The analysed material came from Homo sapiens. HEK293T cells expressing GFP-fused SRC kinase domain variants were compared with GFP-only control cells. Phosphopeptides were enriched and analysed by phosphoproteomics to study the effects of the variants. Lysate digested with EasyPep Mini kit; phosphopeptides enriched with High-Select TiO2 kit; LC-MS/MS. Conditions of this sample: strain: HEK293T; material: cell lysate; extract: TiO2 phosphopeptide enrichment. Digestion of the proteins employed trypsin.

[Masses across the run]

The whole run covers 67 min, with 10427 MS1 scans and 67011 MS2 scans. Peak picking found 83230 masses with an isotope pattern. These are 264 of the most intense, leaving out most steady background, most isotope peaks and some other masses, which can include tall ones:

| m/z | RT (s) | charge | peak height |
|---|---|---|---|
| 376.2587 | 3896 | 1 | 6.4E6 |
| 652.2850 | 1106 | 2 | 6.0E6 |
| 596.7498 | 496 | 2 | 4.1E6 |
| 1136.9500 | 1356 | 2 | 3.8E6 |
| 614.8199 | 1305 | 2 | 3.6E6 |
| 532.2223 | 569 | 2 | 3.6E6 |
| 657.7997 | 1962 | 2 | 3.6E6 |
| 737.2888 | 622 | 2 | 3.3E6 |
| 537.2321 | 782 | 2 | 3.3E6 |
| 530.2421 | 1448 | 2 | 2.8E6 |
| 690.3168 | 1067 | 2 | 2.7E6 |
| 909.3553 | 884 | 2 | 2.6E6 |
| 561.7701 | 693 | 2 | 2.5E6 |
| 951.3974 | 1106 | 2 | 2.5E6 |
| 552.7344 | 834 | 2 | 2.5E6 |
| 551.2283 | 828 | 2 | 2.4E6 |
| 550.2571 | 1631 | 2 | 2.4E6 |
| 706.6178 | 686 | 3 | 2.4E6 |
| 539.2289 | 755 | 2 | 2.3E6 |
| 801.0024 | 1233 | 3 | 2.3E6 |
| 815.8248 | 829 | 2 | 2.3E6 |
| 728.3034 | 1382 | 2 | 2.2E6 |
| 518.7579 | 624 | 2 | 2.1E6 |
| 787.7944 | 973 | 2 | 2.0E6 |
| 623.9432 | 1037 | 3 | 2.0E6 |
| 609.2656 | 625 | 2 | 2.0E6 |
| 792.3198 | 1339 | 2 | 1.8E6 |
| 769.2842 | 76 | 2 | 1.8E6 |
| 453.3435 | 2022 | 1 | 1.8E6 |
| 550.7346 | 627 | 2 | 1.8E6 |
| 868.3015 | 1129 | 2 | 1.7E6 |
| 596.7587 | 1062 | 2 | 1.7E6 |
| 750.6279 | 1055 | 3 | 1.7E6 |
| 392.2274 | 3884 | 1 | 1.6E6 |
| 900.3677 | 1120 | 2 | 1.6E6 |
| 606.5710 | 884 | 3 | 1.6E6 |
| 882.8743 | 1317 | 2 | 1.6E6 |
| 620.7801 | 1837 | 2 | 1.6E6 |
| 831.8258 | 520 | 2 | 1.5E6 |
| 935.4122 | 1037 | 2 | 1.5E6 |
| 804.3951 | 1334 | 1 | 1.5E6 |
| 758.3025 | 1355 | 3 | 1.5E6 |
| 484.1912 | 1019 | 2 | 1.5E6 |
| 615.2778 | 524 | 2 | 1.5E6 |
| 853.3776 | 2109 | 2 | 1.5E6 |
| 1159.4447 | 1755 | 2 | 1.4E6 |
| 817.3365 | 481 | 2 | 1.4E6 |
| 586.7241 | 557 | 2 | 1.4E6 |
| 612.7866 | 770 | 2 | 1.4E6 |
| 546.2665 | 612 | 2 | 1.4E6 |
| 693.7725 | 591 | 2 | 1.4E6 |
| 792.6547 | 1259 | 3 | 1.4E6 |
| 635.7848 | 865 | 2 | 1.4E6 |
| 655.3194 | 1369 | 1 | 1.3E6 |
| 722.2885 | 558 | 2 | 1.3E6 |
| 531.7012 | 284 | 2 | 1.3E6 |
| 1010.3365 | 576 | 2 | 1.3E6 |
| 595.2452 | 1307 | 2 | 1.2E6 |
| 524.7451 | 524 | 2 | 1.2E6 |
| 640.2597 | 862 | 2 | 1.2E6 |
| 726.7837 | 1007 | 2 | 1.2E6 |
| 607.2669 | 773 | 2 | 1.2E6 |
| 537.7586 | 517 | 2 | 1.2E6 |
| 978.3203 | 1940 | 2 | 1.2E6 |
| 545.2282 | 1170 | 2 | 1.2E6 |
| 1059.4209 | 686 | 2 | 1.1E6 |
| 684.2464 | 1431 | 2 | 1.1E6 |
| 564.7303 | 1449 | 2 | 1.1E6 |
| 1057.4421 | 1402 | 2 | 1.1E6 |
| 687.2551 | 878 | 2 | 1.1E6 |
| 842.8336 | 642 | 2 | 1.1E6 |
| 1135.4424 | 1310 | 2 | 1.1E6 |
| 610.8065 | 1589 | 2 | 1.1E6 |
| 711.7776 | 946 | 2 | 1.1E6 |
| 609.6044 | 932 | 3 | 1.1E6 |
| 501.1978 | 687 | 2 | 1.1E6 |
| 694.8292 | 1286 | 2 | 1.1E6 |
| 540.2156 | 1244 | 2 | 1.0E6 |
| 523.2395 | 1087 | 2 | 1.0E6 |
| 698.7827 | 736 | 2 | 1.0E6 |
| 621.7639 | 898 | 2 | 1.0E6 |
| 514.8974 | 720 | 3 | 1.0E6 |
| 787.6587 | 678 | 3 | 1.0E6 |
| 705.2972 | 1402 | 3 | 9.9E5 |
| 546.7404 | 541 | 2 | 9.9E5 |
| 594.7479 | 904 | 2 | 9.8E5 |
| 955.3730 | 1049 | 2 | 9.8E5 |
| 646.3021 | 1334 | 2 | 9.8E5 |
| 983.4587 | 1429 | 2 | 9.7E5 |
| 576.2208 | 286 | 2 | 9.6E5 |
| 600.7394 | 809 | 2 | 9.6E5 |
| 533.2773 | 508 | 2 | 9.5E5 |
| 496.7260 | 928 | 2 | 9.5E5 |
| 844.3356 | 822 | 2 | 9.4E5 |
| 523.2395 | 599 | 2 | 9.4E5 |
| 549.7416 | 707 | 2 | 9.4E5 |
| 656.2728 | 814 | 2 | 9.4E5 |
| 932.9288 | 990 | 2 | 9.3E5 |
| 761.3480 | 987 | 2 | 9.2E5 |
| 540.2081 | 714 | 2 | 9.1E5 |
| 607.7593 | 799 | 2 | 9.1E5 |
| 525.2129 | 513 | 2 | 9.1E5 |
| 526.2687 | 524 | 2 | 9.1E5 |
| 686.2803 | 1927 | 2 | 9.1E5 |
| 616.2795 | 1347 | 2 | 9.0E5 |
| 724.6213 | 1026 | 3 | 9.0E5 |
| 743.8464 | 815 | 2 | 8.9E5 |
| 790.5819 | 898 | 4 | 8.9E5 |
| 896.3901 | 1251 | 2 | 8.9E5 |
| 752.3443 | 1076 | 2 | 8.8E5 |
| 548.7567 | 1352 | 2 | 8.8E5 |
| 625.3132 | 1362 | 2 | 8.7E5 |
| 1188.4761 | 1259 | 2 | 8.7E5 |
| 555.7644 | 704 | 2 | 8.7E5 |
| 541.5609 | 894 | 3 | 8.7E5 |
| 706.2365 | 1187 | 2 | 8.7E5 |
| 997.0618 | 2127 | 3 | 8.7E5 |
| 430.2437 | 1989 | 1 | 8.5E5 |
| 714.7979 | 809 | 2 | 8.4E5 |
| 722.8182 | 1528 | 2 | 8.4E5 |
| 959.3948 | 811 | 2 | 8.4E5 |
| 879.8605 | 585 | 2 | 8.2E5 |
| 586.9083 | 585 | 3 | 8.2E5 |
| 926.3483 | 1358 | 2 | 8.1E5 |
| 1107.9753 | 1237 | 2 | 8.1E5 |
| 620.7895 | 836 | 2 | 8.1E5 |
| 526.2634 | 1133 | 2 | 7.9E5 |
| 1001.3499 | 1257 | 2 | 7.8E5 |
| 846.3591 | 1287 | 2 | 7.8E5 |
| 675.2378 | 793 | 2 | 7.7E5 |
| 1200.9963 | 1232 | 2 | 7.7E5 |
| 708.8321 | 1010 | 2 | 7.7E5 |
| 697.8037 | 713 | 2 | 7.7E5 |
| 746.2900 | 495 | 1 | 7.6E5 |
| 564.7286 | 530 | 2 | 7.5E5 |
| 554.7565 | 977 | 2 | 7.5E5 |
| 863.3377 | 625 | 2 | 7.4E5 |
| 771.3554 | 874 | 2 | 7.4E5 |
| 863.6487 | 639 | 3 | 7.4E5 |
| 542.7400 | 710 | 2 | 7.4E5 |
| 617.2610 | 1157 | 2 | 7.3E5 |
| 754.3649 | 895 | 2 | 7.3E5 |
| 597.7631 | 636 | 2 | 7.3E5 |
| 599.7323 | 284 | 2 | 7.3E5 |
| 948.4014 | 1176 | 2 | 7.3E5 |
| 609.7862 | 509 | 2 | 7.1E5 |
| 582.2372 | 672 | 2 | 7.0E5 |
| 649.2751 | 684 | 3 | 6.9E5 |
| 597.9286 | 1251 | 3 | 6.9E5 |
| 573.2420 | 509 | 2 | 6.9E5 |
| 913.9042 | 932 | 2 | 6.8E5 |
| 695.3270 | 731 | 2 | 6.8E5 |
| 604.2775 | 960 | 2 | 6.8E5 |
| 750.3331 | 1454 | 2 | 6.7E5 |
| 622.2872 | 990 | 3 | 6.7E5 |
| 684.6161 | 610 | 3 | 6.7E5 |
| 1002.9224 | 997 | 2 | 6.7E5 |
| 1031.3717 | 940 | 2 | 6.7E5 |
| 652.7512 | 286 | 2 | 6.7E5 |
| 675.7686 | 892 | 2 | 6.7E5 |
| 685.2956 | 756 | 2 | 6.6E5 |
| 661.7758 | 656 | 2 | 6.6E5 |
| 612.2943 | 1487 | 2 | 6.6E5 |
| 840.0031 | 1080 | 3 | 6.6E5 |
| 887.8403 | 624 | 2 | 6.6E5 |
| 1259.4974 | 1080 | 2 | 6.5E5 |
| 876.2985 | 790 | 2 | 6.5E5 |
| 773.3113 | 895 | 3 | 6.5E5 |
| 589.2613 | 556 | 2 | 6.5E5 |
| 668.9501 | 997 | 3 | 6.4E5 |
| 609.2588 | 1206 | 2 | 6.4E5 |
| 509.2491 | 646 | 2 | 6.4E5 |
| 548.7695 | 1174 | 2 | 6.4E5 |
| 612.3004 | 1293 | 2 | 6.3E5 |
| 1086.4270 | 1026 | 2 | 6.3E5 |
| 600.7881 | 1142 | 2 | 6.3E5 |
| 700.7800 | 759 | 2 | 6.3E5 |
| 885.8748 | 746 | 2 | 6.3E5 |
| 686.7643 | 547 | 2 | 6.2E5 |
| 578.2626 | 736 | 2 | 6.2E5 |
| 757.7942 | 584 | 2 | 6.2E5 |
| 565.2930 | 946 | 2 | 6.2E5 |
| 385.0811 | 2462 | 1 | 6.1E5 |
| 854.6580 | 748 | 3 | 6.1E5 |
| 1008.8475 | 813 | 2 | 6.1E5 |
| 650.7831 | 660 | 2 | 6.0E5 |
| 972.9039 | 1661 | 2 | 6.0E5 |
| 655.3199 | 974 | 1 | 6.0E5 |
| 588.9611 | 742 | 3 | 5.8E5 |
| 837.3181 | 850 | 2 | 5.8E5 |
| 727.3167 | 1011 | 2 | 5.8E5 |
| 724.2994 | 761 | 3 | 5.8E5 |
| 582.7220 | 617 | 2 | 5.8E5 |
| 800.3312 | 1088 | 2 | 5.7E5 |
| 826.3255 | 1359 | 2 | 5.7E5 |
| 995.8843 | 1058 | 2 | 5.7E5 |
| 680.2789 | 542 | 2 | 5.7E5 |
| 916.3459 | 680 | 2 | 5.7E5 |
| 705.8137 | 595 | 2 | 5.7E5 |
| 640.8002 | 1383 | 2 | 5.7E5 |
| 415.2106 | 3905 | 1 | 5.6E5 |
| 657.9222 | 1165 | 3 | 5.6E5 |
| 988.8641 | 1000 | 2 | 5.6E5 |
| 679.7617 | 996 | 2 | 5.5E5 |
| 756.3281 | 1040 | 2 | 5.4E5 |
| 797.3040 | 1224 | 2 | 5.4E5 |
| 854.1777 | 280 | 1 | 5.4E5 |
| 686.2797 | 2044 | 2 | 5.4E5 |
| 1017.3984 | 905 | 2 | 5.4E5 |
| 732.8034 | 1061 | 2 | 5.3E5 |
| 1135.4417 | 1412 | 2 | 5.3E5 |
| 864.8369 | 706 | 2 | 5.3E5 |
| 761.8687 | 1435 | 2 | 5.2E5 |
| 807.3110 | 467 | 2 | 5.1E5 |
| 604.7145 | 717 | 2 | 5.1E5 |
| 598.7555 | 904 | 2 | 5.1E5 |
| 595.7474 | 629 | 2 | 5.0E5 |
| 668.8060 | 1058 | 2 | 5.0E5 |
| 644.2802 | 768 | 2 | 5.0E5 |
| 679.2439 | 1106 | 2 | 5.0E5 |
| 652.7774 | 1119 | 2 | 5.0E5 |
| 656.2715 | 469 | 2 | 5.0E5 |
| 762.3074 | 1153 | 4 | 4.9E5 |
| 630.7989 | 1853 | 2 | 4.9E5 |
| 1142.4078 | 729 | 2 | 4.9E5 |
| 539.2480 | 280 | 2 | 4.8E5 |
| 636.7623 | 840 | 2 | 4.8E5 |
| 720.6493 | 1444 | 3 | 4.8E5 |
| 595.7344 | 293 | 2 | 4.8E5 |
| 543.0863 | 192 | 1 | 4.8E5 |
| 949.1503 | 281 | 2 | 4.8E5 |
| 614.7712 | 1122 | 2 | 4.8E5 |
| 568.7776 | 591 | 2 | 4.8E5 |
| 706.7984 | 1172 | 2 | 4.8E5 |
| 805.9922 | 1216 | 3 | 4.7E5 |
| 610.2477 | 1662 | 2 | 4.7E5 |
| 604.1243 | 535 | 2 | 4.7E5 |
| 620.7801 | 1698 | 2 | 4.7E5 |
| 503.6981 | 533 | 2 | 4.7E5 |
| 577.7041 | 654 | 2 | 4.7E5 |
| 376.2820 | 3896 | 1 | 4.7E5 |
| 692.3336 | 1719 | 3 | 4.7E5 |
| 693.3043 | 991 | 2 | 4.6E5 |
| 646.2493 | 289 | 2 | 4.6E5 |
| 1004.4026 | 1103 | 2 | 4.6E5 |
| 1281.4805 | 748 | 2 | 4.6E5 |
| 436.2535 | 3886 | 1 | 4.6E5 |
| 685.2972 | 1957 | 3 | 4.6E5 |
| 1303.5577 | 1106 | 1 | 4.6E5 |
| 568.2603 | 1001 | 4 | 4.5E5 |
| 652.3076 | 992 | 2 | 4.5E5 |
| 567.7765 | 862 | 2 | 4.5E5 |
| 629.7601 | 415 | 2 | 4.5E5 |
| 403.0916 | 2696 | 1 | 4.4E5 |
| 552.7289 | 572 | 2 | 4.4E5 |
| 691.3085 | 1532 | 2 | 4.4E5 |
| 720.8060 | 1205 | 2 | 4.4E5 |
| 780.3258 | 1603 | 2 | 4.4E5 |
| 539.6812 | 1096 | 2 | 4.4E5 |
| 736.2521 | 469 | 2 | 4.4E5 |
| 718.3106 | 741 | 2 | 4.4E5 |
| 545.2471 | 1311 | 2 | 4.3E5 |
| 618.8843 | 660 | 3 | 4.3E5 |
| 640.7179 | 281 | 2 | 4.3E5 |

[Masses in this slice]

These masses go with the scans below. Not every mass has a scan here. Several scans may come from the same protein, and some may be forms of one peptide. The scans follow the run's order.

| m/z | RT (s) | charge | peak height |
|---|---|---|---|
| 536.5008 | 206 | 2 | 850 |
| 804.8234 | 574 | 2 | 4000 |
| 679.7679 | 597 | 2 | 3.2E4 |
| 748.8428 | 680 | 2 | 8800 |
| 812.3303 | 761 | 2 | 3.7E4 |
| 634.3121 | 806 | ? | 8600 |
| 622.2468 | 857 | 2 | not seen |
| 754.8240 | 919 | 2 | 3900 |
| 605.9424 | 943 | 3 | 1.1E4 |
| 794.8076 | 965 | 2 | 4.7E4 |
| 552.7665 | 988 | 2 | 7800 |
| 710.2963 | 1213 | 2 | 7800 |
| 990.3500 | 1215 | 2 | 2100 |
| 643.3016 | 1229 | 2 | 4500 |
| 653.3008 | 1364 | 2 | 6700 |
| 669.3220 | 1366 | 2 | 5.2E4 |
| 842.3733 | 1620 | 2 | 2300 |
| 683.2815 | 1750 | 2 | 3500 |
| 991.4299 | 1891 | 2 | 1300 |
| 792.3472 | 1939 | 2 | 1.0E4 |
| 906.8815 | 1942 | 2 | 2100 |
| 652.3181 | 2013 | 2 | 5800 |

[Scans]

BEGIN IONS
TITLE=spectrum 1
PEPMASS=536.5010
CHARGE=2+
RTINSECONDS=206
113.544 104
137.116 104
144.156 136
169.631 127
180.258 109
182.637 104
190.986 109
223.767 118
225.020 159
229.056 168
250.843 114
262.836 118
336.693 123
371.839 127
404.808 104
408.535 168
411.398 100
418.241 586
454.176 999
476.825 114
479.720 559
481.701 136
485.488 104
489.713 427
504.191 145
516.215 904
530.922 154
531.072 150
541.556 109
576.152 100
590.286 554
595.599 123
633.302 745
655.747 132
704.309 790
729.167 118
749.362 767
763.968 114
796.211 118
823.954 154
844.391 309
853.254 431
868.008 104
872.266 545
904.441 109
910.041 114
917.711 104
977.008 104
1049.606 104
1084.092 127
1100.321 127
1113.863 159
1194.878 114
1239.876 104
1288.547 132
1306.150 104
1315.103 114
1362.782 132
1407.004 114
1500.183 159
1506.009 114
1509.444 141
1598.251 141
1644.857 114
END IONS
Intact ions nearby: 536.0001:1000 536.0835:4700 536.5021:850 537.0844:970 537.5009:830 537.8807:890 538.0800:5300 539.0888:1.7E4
Ion assignments: none
Possible identities: no reliable match

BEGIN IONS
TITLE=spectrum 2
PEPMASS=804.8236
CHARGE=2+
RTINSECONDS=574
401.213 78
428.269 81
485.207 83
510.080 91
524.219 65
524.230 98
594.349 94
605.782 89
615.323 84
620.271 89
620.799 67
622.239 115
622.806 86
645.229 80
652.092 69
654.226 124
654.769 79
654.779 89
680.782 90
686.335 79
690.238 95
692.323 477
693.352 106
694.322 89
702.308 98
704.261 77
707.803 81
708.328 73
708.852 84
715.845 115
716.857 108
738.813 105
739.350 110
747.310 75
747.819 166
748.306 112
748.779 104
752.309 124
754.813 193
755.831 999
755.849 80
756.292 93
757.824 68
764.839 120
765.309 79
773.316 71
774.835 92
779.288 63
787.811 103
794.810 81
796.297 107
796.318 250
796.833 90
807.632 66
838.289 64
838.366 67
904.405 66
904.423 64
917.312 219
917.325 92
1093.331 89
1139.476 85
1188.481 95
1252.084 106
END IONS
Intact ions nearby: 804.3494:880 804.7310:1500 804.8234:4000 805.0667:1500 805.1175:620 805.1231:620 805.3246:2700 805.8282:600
Ion assignments: 428.269 -> y3+; 524.219 -> b4+; 594.349 -> y5-H3PO4+; 620.271 -> y10-H3PO4++; 692.323 -> y5+; 747.310 -> y11++; 755.831 -> precursor-H3PO4++; 796.297 -> precursor-NH3++; 904.405 -> y7+; 917.312 -> b7+
Possible identities:
1) DRHDT(+79.97)PDPS(+79.97)PRR (prob. 0.99)

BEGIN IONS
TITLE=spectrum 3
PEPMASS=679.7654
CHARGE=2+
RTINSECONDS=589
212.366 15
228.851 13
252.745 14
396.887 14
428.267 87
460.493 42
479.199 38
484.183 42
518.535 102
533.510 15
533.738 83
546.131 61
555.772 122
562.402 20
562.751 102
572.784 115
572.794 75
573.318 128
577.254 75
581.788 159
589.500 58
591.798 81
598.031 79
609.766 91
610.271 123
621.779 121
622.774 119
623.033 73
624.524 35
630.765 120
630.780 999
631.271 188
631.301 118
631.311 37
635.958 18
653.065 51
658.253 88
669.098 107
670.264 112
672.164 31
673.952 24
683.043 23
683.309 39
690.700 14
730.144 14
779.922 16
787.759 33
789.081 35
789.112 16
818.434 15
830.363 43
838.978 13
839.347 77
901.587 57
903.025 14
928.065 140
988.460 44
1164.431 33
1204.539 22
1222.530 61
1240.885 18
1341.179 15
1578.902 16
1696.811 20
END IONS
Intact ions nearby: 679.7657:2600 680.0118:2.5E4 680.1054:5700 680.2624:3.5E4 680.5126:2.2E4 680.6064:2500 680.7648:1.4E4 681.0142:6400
Ion assignments: 428.267 -> y3+; 533.738 -> y9-H3PO4++; 546.131 -> b5-H2O+; 577.254 -> y4-H2O+; 630.780 -> precursor-H3PO4++; 1164.431 -> y9+
Possible identities:
1) HGS(+79.97)SDISS(+79.97)PRR (prob. 0.20)
2) HGSSDIS(+79.97)S(+79.97)PRR (prob. 0.15)
3) HGSS(+79.97)DISS(+79.97)PRR (prob. 0.15)
4) HGS(+79.97)S(+79.97)DISSPRR (prob. 0.05)

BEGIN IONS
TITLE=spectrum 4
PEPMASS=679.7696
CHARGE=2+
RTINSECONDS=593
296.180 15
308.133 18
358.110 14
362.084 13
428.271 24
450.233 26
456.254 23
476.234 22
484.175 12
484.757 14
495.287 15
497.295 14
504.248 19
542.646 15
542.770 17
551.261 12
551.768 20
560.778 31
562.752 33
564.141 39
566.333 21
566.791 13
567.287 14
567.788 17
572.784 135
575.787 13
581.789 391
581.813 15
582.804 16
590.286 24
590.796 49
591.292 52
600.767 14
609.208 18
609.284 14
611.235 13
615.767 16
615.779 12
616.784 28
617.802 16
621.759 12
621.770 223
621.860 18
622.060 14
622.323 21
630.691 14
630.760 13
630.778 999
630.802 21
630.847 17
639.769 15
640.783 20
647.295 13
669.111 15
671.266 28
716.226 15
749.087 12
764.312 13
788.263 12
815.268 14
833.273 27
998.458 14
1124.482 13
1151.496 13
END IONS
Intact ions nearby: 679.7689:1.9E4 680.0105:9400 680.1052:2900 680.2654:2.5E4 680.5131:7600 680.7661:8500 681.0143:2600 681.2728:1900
Ion assignments: 362.084 -> b3+; 428.271 -> y3+; 450.233 -> y8-H3PO4++; 497.295 -> y4-H3PO4+; 564.141 -> b5+; 611.235 -> y10++; 630.778 -> precursor-H3PO4++; 671.266 -> precursor-NH3++; 833.273 -> b8-H3PO4+
Possible identities:
1) HGS(+79.97)SDISS(+79.97)PRR (prob. 0.70)
2) HGSS(+79.97)DISS(+79.97)PRR (prob. 0.10)
3) HGSSDIS(+79.97)S(+79.97)PRR (prob. 0.10)

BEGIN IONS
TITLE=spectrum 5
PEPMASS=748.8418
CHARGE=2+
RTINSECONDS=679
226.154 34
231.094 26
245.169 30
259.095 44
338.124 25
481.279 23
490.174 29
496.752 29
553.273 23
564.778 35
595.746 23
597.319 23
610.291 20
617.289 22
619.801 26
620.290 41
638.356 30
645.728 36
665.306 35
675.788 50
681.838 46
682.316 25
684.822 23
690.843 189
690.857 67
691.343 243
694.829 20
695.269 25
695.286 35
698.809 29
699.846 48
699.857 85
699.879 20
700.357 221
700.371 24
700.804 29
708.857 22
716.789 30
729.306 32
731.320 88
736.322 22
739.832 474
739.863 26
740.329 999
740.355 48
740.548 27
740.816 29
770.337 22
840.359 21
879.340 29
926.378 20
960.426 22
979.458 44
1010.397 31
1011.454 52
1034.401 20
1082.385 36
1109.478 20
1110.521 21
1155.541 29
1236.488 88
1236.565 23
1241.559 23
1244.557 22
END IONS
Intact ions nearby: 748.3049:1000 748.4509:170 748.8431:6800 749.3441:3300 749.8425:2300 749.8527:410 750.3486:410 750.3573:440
Ion assignments: 226.154 -> int. PK; 231.094 -> a2+; 259.095 -> b2+; 553.273 -> y4+; 619.801 -> y10++; 675.788 -> b11++; 699.846 -> precursor-H3PO4++; 729.306 -> b6+; 739.832 -> precursor-H2O++; 740.329 -> precursor-NH3++; 926.378 -> b8-H2O+; 1011.454 -> y8+
Possible identities:
1) EELNENQST(+79.97)PKK (prob. 0.75)
2) EELNENQS(+79.97)TPKK (prob. 0.10)

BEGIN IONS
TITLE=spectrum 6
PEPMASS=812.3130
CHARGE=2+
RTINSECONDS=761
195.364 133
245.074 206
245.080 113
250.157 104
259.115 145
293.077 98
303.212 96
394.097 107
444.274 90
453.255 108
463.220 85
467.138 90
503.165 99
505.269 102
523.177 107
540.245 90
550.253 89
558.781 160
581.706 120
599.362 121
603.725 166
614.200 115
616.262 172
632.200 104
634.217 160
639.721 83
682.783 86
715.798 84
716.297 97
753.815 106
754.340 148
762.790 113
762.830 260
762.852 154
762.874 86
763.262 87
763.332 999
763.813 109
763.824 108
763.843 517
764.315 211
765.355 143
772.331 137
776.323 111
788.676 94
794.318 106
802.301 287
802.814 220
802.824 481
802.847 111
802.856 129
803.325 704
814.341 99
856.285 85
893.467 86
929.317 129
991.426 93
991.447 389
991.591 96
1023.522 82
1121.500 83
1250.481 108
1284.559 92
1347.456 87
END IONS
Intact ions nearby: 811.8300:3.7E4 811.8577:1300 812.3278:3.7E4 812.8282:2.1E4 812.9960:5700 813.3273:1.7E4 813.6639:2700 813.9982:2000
Ion assignments: 303.212 -> y2+; 463.220 -> b4+; 505.269 -> y4+; 763.332 -> precursor-H3PO4++; 1347.456 -> y12+
Possible identities:
1) LYADS(+79.97)DSGDDSDKR (prob. 0.50)
2) LYADSDS(+79.97)GDDSDKR (prob. 0.30)
3) LY(+79.97)ADSDSGDDSDKR (prob. 0.05)

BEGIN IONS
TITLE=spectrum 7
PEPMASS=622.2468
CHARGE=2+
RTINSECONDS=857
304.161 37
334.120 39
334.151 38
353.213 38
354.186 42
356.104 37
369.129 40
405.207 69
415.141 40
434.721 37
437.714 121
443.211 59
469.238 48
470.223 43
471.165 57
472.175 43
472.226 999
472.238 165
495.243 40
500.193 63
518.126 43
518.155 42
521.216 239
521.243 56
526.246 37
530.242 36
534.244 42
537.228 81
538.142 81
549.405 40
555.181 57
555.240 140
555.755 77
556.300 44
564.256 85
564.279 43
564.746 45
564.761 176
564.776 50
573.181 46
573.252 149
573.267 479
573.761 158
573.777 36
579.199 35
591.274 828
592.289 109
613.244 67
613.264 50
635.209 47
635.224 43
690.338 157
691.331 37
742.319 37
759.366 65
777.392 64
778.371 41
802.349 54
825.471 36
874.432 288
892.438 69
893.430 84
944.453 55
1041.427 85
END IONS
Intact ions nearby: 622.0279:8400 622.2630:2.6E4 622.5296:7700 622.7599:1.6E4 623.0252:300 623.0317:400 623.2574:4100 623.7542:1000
Ion assignments: 304.161 -> y2+; 405.207 -> y3+; 437.714 -> y8++; 470.223 -> int. PSVGE; 472.226 -> y9-H3PO4++; 521.216 -> y9++; 534.244 -> y4+; 555.240 -> b6-H3PO4+; 573.252 -> precursor-H3PO4++; 573.267 -> y5-H2O+; 591.274 -> y5+; 613.244 -> precursor-H2O++; 635.209 -> b6-H2O+; 690.338 -> y6+; 759.366 -> y7-H2O+; 874.432 -> y8+; 1041.427 -> y9+
Possible identities:
1) SDS(+79.97)PSVGETER (prob. 0.99)

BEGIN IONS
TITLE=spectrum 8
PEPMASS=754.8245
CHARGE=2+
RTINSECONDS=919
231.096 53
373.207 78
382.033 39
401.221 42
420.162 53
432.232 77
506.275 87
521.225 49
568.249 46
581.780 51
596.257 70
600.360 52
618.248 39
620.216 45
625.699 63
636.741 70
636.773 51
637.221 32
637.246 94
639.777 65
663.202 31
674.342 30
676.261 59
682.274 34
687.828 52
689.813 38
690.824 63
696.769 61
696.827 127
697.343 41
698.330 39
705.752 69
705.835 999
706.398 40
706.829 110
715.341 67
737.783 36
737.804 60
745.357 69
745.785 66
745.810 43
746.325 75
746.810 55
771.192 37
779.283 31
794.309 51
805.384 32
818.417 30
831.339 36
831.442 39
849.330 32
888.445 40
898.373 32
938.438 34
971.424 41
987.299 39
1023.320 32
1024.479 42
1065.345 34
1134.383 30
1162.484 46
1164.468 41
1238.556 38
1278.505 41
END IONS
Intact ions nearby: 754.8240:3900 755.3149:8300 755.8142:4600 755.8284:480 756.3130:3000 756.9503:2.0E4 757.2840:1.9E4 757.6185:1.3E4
Ion assignments: 231.096 -> b2+; 596.257 -> y10++; 600.360 -> y5-H3PO4+; 639.777 -> y11++; 698.330 -> y5+; 705.835 -> precursor-H3PO4++; 745.810 -> precursor-H2O++; 971.424 -> y8+; 1065.345 -> b10+
Possible identities:
1) TESGYGSES(+79.97)SLRR (prob. 0.50)
2) TESGYGSESS(+79.97)LRR (prob. 0.45)

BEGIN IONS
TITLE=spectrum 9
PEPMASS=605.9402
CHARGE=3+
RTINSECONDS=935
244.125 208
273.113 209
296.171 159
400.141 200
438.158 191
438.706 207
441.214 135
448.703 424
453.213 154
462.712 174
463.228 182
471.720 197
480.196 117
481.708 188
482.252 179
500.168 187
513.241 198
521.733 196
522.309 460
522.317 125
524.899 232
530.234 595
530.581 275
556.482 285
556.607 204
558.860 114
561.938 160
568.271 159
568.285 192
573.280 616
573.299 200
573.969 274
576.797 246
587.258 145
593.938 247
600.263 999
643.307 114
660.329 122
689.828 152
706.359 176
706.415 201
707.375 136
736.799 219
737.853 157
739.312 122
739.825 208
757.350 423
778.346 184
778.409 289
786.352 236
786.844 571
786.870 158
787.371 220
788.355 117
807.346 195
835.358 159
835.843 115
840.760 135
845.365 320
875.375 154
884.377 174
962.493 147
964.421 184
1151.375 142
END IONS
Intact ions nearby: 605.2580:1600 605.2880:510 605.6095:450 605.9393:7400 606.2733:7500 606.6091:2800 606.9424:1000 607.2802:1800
Ion assignments: 244.125 -> b2+; 296.171 -> y5-H3PO4++; 462.712 -> b10-NH3++; 481.708 -> y8++; 522.317 -> y4+; 524.899 -> y15+++; 530.234 -> y9++; 573.280 -> precursor-H3PO4+++; 587.258 -> y10++; 600.263 -> precursor-NH3+++; 643.307 -> b7+; 706.359 -> y6-H3PO4+; 737.853 -> y15-H3PO4++; 757.350 -> b8+; 786.844 -> y15++; 835.358 -> y16-H2O++; 835.843 -> y16-NH3++; 875.375 -> y7+
Possible identities:
1) KDPSGASNPSADS(+79.97)PLHR (prob. 0.98)

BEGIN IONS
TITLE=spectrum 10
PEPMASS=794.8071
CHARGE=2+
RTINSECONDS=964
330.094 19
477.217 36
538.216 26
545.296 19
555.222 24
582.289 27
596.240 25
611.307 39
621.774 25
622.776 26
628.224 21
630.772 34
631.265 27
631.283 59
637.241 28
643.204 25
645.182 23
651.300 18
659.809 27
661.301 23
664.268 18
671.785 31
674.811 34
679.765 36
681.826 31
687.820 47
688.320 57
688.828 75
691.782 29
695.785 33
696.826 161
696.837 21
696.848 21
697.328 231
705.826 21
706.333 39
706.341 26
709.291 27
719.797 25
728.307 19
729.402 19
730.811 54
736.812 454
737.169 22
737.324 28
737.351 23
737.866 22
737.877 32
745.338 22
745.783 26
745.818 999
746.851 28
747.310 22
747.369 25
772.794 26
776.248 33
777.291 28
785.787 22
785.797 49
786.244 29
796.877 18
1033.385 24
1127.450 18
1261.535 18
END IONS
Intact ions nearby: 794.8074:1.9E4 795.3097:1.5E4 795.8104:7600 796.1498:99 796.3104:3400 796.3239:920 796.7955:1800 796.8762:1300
Ion assignments: 477.217 -> y8-H3PO4++; 538.216 -> b5+; 611.307 -> y4+; 630.772 -> y11-H3PO4++; 664.268 -> b7-H3PO4+; 679.765 -> y11++; 729.402 -> y6-H3PO4+; 745.818 -> precursor-H3PO4++; 785.797 -> precursor-H2O++; 1033.385 -> y8-H2O+
Possible identities:
1) TESGYGS(+79.97)ESS(+79.97)LRR (prob. 0.55)
2) TESGYGS(+79.97)ES(+79.97)SLRR (prob. 0.25)
3) TESGYGSES(+79.97)S(+79.97)LRR (prob. 0.05)

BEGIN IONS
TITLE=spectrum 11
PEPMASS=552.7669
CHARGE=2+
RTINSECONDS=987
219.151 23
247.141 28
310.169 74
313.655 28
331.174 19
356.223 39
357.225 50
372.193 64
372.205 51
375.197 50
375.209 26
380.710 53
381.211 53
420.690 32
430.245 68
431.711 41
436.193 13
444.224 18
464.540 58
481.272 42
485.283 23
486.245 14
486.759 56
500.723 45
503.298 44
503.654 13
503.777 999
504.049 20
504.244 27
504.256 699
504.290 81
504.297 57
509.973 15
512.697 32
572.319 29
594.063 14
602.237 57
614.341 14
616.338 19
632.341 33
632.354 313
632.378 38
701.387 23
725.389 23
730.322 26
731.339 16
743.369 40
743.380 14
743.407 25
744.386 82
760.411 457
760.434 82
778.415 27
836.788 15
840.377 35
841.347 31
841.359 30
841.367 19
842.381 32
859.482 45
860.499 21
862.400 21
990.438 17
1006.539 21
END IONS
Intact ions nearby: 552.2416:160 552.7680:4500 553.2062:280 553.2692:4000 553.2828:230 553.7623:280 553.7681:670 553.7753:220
Ion assignments: 219.151 -> a2+; 247.141 -> b2+; 356.223 -> int. VQK; 375.197 -> b3+; 380.710 -> y6-H3PO4++; 420.690 -> y6-H2O++; 430.245 -> y7-H3PO4++; 485.283 -> b4-H2O+; 503.298 -> b4+; 503.777 -> precursor-H3PO4++; 504.256 -> y4-H3PO4+; 602.237 -> y4+; 632.354 -> y5-H3PO4+; 730.322 -> y5+; 760.411 -> y6-H3PO4+; 840.377 -> y6-H2O+; 841.359 -> y6-NH3+; 859.482 -> y7-H3PO4+
Possible identities:
1) FVQKPYS(+79.97)R (prob. 0.95)

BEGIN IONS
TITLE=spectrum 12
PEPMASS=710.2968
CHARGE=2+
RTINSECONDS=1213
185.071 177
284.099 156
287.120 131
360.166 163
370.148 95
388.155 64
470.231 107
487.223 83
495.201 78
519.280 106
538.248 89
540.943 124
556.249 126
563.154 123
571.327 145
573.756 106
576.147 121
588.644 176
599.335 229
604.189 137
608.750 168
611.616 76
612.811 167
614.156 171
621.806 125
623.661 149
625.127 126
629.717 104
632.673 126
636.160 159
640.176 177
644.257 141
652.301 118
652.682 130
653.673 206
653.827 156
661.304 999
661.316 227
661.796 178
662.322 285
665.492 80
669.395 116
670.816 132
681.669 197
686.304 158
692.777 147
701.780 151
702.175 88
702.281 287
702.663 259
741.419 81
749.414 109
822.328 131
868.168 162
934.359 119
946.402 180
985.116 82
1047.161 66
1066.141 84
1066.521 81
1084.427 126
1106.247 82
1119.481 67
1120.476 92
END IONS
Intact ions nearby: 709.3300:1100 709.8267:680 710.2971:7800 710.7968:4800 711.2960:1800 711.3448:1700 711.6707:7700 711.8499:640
Ion assignments: 284.099 -> b2-NH3+; 360.166 -> a3+; 370.148 -> b3-H2O+; 388.155 -> b3+; 487.223 -> b4+; 556.249 -> b5-H3PO4+; 571.327 -> y6-H3PO4+; 608.750 -> y11-NH3++; 661.304 -> precursor-H3PO4++; 701.780 -> precursor-NH3++; 822.328 -> b7+; 1119.481 -> y10+; 1120.476 -> y10+ M+1
Possible identities:
1) WNSVS(+79.97)PAS(+79.97)AGKR (prob. 0.98)

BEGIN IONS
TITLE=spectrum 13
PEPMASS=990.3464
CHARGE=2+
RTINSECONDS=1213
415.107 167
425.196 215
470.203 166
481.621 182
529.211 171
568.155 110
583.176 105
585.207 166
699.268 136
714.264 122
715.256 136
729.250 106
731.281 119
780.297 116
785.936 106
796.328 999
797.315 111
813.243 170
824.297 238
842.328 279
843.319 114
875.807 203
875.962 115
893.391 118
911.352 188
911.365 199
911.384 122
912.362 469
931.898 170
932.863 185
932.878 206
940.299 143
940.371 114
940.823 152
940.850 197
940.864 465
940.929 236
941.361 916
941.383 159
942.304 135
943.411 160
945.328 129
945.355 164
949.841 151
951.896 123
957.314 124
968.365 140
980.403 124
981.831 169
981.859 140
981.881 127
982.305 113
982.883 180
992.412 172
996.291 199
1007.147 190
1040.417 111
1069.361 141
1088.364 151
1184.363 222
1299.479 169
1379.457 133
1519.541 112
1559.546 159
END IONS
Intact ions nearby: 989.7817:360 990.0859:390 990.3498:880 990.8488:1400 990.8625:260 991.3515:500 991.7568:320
Ion assignments: 470.203 -> y3+; 568.155 -> b5+; 585.207 -> b6-H3PO4+; 699.268 -> y5+; 714.264 -> b7-H3PO4+; 796.328 -> y6+; 842.328 -> b8-H3PO4+; 911.352 -> y7+; 940.299 -> b8+; 941.361 -> precursor-H3PO4++; 981.831 -> precursor-NH3++; 1040.417 -> y8+; 1184.363 -> b10+
Possible identities:
1) LGS(+79.97)DDDEQEDPNDYC(+57.02)K (prob. 0.99)

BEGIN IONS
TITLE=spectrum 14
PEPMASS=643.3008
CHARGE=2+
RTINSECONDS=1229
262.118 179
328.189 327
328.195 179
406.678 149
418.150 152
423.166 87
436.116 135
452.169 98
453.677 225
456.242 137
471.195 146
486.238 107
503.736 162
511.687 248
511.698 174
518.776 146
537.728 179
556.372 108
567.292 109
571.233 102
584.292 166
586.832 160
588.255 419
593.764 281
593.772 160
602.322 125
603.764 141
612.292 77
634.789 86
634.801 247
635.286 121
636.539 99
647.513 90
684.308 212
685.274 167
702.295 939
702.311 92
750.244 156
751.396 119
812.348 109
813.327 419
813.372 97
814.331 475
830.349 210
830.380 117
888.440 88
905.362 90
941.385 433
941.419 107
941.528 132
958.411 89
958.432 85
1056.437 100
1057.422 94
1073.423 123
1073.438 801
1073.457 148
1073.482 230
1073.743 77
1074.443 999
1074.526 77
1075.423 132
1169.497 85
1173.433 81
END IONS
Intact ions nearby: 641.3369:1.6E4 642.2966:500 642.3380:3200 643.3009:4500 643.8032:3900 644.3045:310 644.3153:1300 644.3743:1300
Ion assignments: 328.189 -> b3+; 418.150 -> y2+; 456.242 -> b4+; 471.195 -> y7-NH3++; 571.233 -> y4-NH3+; 588.255 -> y4+; 593.764 -> y9++; 634.789 -> precursor-NH3++; 635.286 -> precursor-NH3++ M+1; 685.274 -> y5-NH3+; 702.295 -> y5+; 813.327 -> y6-NH3+; 830.349 -> y6+; 941.385 -> y7-NH3+; 958.411 -> y7+; 1073.438 -> y8+; 1169.497 -> y9-NH3+
Possible identities:
1) VIDQQNGLY(+79.97)R (prob. 0.99)

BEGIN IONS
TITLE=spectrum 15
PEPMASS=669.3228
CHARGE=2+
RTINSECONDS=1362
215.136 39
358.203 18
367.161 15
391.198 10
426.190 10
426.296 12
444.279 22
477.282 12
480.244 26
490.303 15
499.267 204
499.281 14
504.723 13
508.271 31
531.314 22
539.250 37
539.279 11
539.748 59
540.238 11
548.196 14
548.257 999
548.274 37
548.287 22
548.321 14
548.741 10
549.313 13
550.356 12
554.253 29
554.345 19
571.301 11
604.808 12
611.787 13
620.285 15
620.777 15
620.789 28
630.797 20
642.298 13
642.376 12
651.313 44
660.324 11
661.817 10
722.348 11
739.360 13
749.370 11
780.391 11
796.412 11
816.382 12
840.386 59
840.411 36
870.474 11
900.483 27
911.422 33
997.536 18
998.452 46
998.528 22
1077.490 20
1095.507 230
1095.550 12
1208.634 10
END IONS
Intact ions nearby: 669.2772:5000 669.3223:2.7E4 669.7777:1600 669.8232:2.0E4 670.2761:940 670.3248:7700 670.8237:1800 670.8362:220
Ion assignments: 215.136 -> a2+; 444.279 -> y4+; 480.244 -> b5-H2O+; 499.267 -> y10-H3PO4++; 531.314 -> y5+; 539.250 -> y10-H2O++; 539.748 -> y10-NH3++; 548.257 -> y10++; 840.386 -> y7+; 900.483 -> y9-H3PO4+; 911.422 -> y8+; 997.536 -> y10-H3PO4+; 998.452 -> y9+; 1077.490 -> y10-H2O+; 1095.507 -> y10+
Possible identities:
1) EIPSAT(+79.97)QSPISK (prob. 0.75)
2) EIPSATQS(+79.97)PISK (prob. 0.25)

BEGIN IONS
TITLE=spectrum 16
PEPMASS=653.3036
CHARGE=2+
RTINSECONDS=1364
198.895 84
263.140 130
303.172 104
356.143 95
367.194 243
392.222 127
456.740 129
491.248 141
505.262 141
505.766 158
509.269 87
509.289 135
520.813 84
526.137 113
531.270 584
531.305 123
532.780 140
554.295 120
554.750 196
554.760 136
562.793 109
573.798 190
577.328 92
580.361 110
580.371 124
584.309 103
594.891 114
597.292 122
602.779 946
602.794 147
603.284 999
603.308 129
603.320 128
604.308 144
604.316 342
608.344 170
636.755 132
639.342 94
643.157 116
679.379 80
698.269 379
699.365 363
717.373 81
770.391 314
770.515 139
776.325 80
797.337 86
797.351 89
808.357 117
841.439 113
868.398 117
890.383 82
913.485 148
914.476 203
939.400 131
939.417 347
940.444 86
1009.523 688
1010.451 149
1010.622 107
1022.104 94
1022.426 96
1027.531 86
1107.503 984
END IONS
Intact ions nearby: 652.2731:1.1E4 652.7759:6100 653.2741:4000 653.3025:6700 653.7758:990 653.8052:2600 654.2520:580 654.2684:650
Ion assignments: 303.172 -> y2+; 367.194 -> b4+; 456.740 -> y9-H3PO4++; 505.262 -> y10-H3PO4++; 505.766 -> y10-H3PO4++ M+1; 509.269 -> b6+; 531.270 -> y4+; 602.779 -> y11++; 603.284 -> y11++ M+1; 604.316 -> precursor-H3PO4++; 608.344 -> b7+; 698.269 -> y5+; 699.365 -> y6-H3PO4+; 770.391 -> y7-H3PO4+; 797.337 -> y6+; 841.439 -> y8-H3PO4+; 939.417 -> y8+; 1009.523 -> y10-H3PO4+; 1010.451 -> y9+; 1107.503 -> y10+
Possible identities:
1) TPPAAAVS(+79.97)PMQR (prob. 0.99)

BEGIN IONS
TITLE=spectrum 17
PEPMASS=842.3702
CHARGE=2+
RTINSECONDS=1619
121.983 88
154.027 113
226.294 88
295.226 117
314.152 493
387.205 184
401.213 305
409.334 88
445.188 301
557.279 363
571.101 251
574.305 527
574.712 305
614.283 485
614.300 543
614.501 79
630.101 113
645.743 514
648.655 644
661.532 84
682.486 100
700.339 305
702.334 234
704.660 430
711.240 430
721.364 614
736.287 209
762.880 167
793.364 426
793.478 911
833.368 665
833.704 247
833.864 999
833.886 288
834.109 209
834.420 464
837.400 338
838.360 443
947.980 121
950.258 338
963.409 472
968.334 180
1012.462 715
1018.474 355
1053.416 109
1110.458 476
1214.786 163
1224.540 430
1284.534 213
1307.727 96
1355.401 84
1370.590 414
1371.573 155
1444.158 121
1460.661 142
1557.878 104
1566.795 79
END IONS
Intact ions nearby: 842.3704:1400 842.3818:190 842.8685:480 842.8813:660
Ion assignments: 314.152 -> b3+; 401.213 -> y3+; 557.279 -> b5-NH3+; 574.305 -> b5+; 614.300 -> b6-NH3+; 700.339 -> b7-H2O+; 833.368 -> precursor-H2O++; 833.864 -> precursor-NH3++; 1012.462 -> y10-H3PO4+; 1053.416 -> y9+; 1110.458 -> y10+; 1370.590 -> y12+
Possible identities:
1) QGQFLGSETS(+79.97)PAPER (prob. 0.75)
2) QGQFLGSET(+79.97)SPAPER (prob. 0.10)
3) QGQFLGS(+79.97)ETSPAPER (prob. 0.05)

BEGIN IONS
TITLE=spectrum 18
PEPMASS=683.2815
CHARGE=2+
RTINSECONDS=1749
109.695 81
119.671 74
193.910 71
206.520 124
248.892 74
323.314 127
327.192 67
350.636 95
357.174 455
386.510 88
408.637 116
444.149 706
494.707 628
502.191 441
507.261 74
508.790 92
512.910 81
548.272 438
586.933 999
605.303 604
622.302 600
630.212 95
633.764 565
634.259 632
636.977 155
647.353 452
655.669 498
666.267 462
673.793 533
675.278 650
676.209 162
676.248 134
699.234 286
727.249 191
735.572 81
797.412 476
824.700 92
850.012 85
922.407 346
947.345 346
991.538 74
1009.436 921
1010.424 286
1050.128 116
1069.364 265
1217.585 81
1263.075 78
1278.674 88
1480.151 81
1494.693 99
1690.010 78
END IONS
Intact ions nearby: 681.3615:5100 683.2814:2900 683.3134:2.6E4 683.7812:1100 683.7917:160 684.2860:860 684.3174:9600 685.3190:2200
Ion assignments: 444.149 -> b3+; 622.302 -> y5+; 630.212 -> b5+; 922.407 -> y8+; 1009.436 -> y9+
Possible identities:
1) IY(+79.97)SGENPFAC(+57.02)K (prob. 0.90)

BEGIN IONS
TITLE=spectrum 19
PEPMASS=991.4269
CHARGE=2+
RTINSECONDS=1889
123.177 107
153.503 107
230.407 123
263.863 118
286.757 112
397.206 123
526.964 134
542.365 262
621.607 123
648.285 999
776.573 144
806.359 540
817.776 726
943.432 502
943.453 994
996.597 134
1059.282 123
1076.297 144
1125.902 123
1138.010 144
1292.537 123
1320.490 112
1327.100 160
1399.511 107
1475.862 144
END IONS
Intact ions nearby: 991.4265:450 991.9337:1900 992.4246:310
Ion assignments: 397.206 -> y3+; 943.453 -> b8+
Possible identities:
1) DEIMALRNEC(+57.02)SS(+79.97)VYSK (prob. 0.15)
2) DEIMALRNEC(+57.02)S(+79.97)SVYSK (prob. 0.15)

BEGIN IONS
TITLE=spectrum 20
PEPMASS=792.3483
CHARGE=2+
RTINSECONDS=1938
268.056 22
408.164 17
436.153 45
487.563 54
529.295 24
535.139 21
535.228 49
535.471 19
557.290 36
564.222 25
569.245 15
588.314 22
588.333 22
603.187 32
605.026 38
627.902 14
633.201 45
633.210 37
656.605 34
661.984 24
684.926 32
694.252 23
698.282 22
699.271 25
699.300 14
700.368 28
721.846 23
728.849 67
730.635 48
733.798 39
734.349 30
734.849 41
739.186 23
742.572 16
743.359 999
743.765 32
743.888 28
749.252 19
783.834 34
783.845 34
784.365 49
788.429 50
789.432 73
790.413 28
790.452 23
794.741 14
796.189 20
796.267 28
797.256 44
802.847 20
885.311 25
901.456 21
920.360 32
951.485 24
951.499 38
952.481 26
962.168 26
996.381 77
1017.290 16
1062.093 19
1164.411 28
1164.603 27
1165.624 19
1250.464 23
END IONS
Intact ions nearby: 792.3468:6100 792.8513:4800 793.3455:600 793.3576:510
Ion assignments: 436.153 -> b4-H3PO4+; 535.228 -> b5-H3PO4+; 588.314 -> y6+; 633.201 -> b5+; 698.282 -> b6-H3PO4+; 743.359 -> precursor-H3PO4++; 783.834 -> precursor-NH3++; 788.429 -> y8+; 796.267 -> b6+; 951.485 -> y9+; 952.481 -> y9+ M+1; 996.381 -> b8+; 1164.603 -> y11+
Possible identities:
1) S(+79.97)HDNVYSLGGLEGR (prob. 0.90)

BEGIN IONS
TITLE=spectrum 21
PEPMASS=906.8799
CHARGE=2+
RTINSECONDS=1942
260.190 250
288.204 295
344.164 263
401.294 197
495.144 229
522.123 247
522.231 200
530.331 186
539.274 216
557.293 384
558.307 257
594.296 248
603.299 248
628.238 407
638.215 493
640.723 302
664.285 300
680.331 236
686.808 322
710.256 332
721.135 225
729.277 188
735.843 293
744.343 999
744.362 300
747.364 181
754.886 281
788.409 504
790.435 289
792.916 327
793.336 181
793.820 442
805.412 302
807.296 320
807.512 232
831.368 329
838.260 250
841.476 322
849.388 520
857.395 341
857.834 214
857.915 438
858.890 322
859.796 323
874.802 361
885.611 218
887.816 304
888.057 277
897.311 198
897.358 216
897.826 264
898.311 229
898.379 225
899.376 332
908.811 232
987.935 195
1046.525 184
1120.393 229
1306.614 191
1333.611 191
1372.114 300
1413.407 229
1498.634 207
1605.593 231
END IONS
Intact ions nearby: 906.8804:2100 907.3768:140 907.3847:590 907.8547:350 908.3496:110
Ion assignments: 288.204 -> y2+; 401.294 -> y3+; 530.331 -> y4+; 638.215 -> b5+; 686.808 -> y11-H3PO4++; 788.409 -> y6+; 898.379 -> precursor-NH3++
Possible identities:
1) EVNS(+79.97)QEEEEEELLR (prob. 0.90)

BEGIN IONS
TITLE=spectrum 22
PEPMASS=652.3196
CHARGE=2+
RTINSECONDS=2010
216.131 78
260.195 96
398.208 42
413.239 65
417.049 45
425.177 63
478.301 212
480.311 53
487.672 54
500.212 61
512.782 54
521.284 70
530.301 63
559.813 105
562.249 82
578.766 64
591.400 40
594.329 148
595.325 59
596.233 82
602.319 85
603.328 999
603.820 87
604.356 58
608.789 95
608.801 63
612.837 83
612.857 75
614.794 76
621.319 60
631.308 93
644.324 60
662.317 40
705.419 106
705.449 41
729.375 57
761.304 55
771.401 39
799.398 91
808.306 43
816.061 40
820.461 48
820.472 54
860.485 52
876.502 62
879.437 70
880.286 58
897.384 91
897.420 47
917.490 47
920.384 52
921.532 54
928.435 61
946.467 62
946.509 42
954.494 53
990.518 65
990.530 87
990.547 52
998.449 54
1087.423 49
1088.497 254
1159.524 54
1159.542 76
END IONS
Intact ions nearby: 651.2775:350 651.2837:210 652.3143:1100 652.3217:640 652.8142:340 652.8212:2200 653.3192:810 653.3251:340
Ion assignments: 216.131 -> b2+; 260.195 -> y2+; 478.301 -> y4+; 559.813 -> y10-H3PO4++; 603.328 -> precursor-H3PO4++; 608.801 -> y10++; 705.419 -> y6+; 799.398 -> b8-H3PO4+; 820.461 -> y7+; 897.384 -> b8+; 946.467 -> b9-H3PO4+; 990.530 -> y9-H3PO4+; 1088.497 -> y9+
Possible identities:
1) SKS(+79.97)TDNLAFLK (prob. 0.70)
2) SKST(+79.97)DNLAFLK (prob. 0.30)

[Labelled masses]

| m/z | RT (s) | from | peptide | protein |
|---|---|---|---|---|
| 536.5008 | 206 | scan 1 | no label | - |
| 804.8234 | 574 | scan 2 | DRHDT(+79.97)PDPS(+79.97)PRR | BUD13 |
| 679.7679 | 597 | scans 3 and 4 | HGS(+79.97)SDISS(+79.97)PRR (site uncertain) | BUD13 |
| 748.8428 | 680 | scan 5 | EELNENQST(+79.97)PKK (site uncertain) | TAOK1 |
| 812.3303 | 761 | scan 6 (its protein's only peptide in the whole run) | LYADS(+79.97)DSGDDSDKR (site uncertain) | KIF1C (rests on one peptide) |
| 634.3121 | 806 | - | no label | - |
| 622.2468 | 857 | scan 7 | SDS(+79.97)PSVGETER | PAPOLG |
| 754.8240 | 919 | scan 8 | TESGYGSES(+79.97)SLRR (site uncertain) | CERT1 |
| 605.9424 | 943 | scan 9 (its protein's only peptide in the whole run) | KDPSGASNPSADS(+79.97)PLHR | FOXA1 (rests on one peptide) |
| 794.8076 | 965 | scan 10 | TESGYGS(+79.97)ESS(+79.97)LRR (site uncertain) | CERT1 |
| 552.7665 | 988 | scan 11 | FVQKPYS(+79.97)R | CERT1 |
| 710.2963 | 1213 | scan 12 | WNSVS(+79.97)PAS(+79.97)AGKR | MTDH |
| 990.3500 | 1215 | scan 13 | LGS(+79.97)DDDEQEDPNDYC(+57.02)K | SRPK1 |
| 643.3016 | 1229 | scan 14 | VIDQQNGLY(+79.97)R | RPA1 |
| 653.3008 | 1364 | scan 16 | TPPAAAVS(+79.97)PMQR | SPECC1L |
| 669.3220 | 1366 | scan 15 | EIPSAT(+79.97)QSPISK (site uncertain) | MYBBP1A |
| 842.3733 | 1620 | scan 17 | QGQFLGSETS(+79.97)PAPER (site uncertain) | ITPKB |
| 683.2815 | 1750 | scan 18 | IY(+79.97)SGENPFAC(+57.02)K | ZNF146 |
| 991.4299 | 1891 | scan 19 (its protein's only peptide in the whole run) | DEIMALRNEC(+57.02)SS(+79.97)VYSK (only a guess) | DST, if the peptide is right (rests on one peptide) |
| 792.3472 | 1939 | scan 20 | S(+79.97)HDNVYSLGGLEGR | PHLDB2 |
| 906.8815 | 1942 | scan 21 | EVNS(+79.97)QEEEEEELLR | UIMC1 |
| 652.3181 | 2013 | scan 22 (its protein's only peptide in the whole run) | SKS(+79.97)TDNLAFLK (site uncertain) | SPATA13 (rests on one peptide) |

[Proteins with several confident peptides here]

- Scans 2 and 4: 2 peptides of BUD13 homolog (BUD13, Q9BRD0). These scans cover residues 143-154 and 233-243 of its 619 residues. Scan 3 may belong here too.
- Scans 8, 10 and 11: 2 peptides of Ceramide transfer protein (CERT1, Q9Y5P4). These scans cover residues 117-129 and 367-374 of its 624 residues.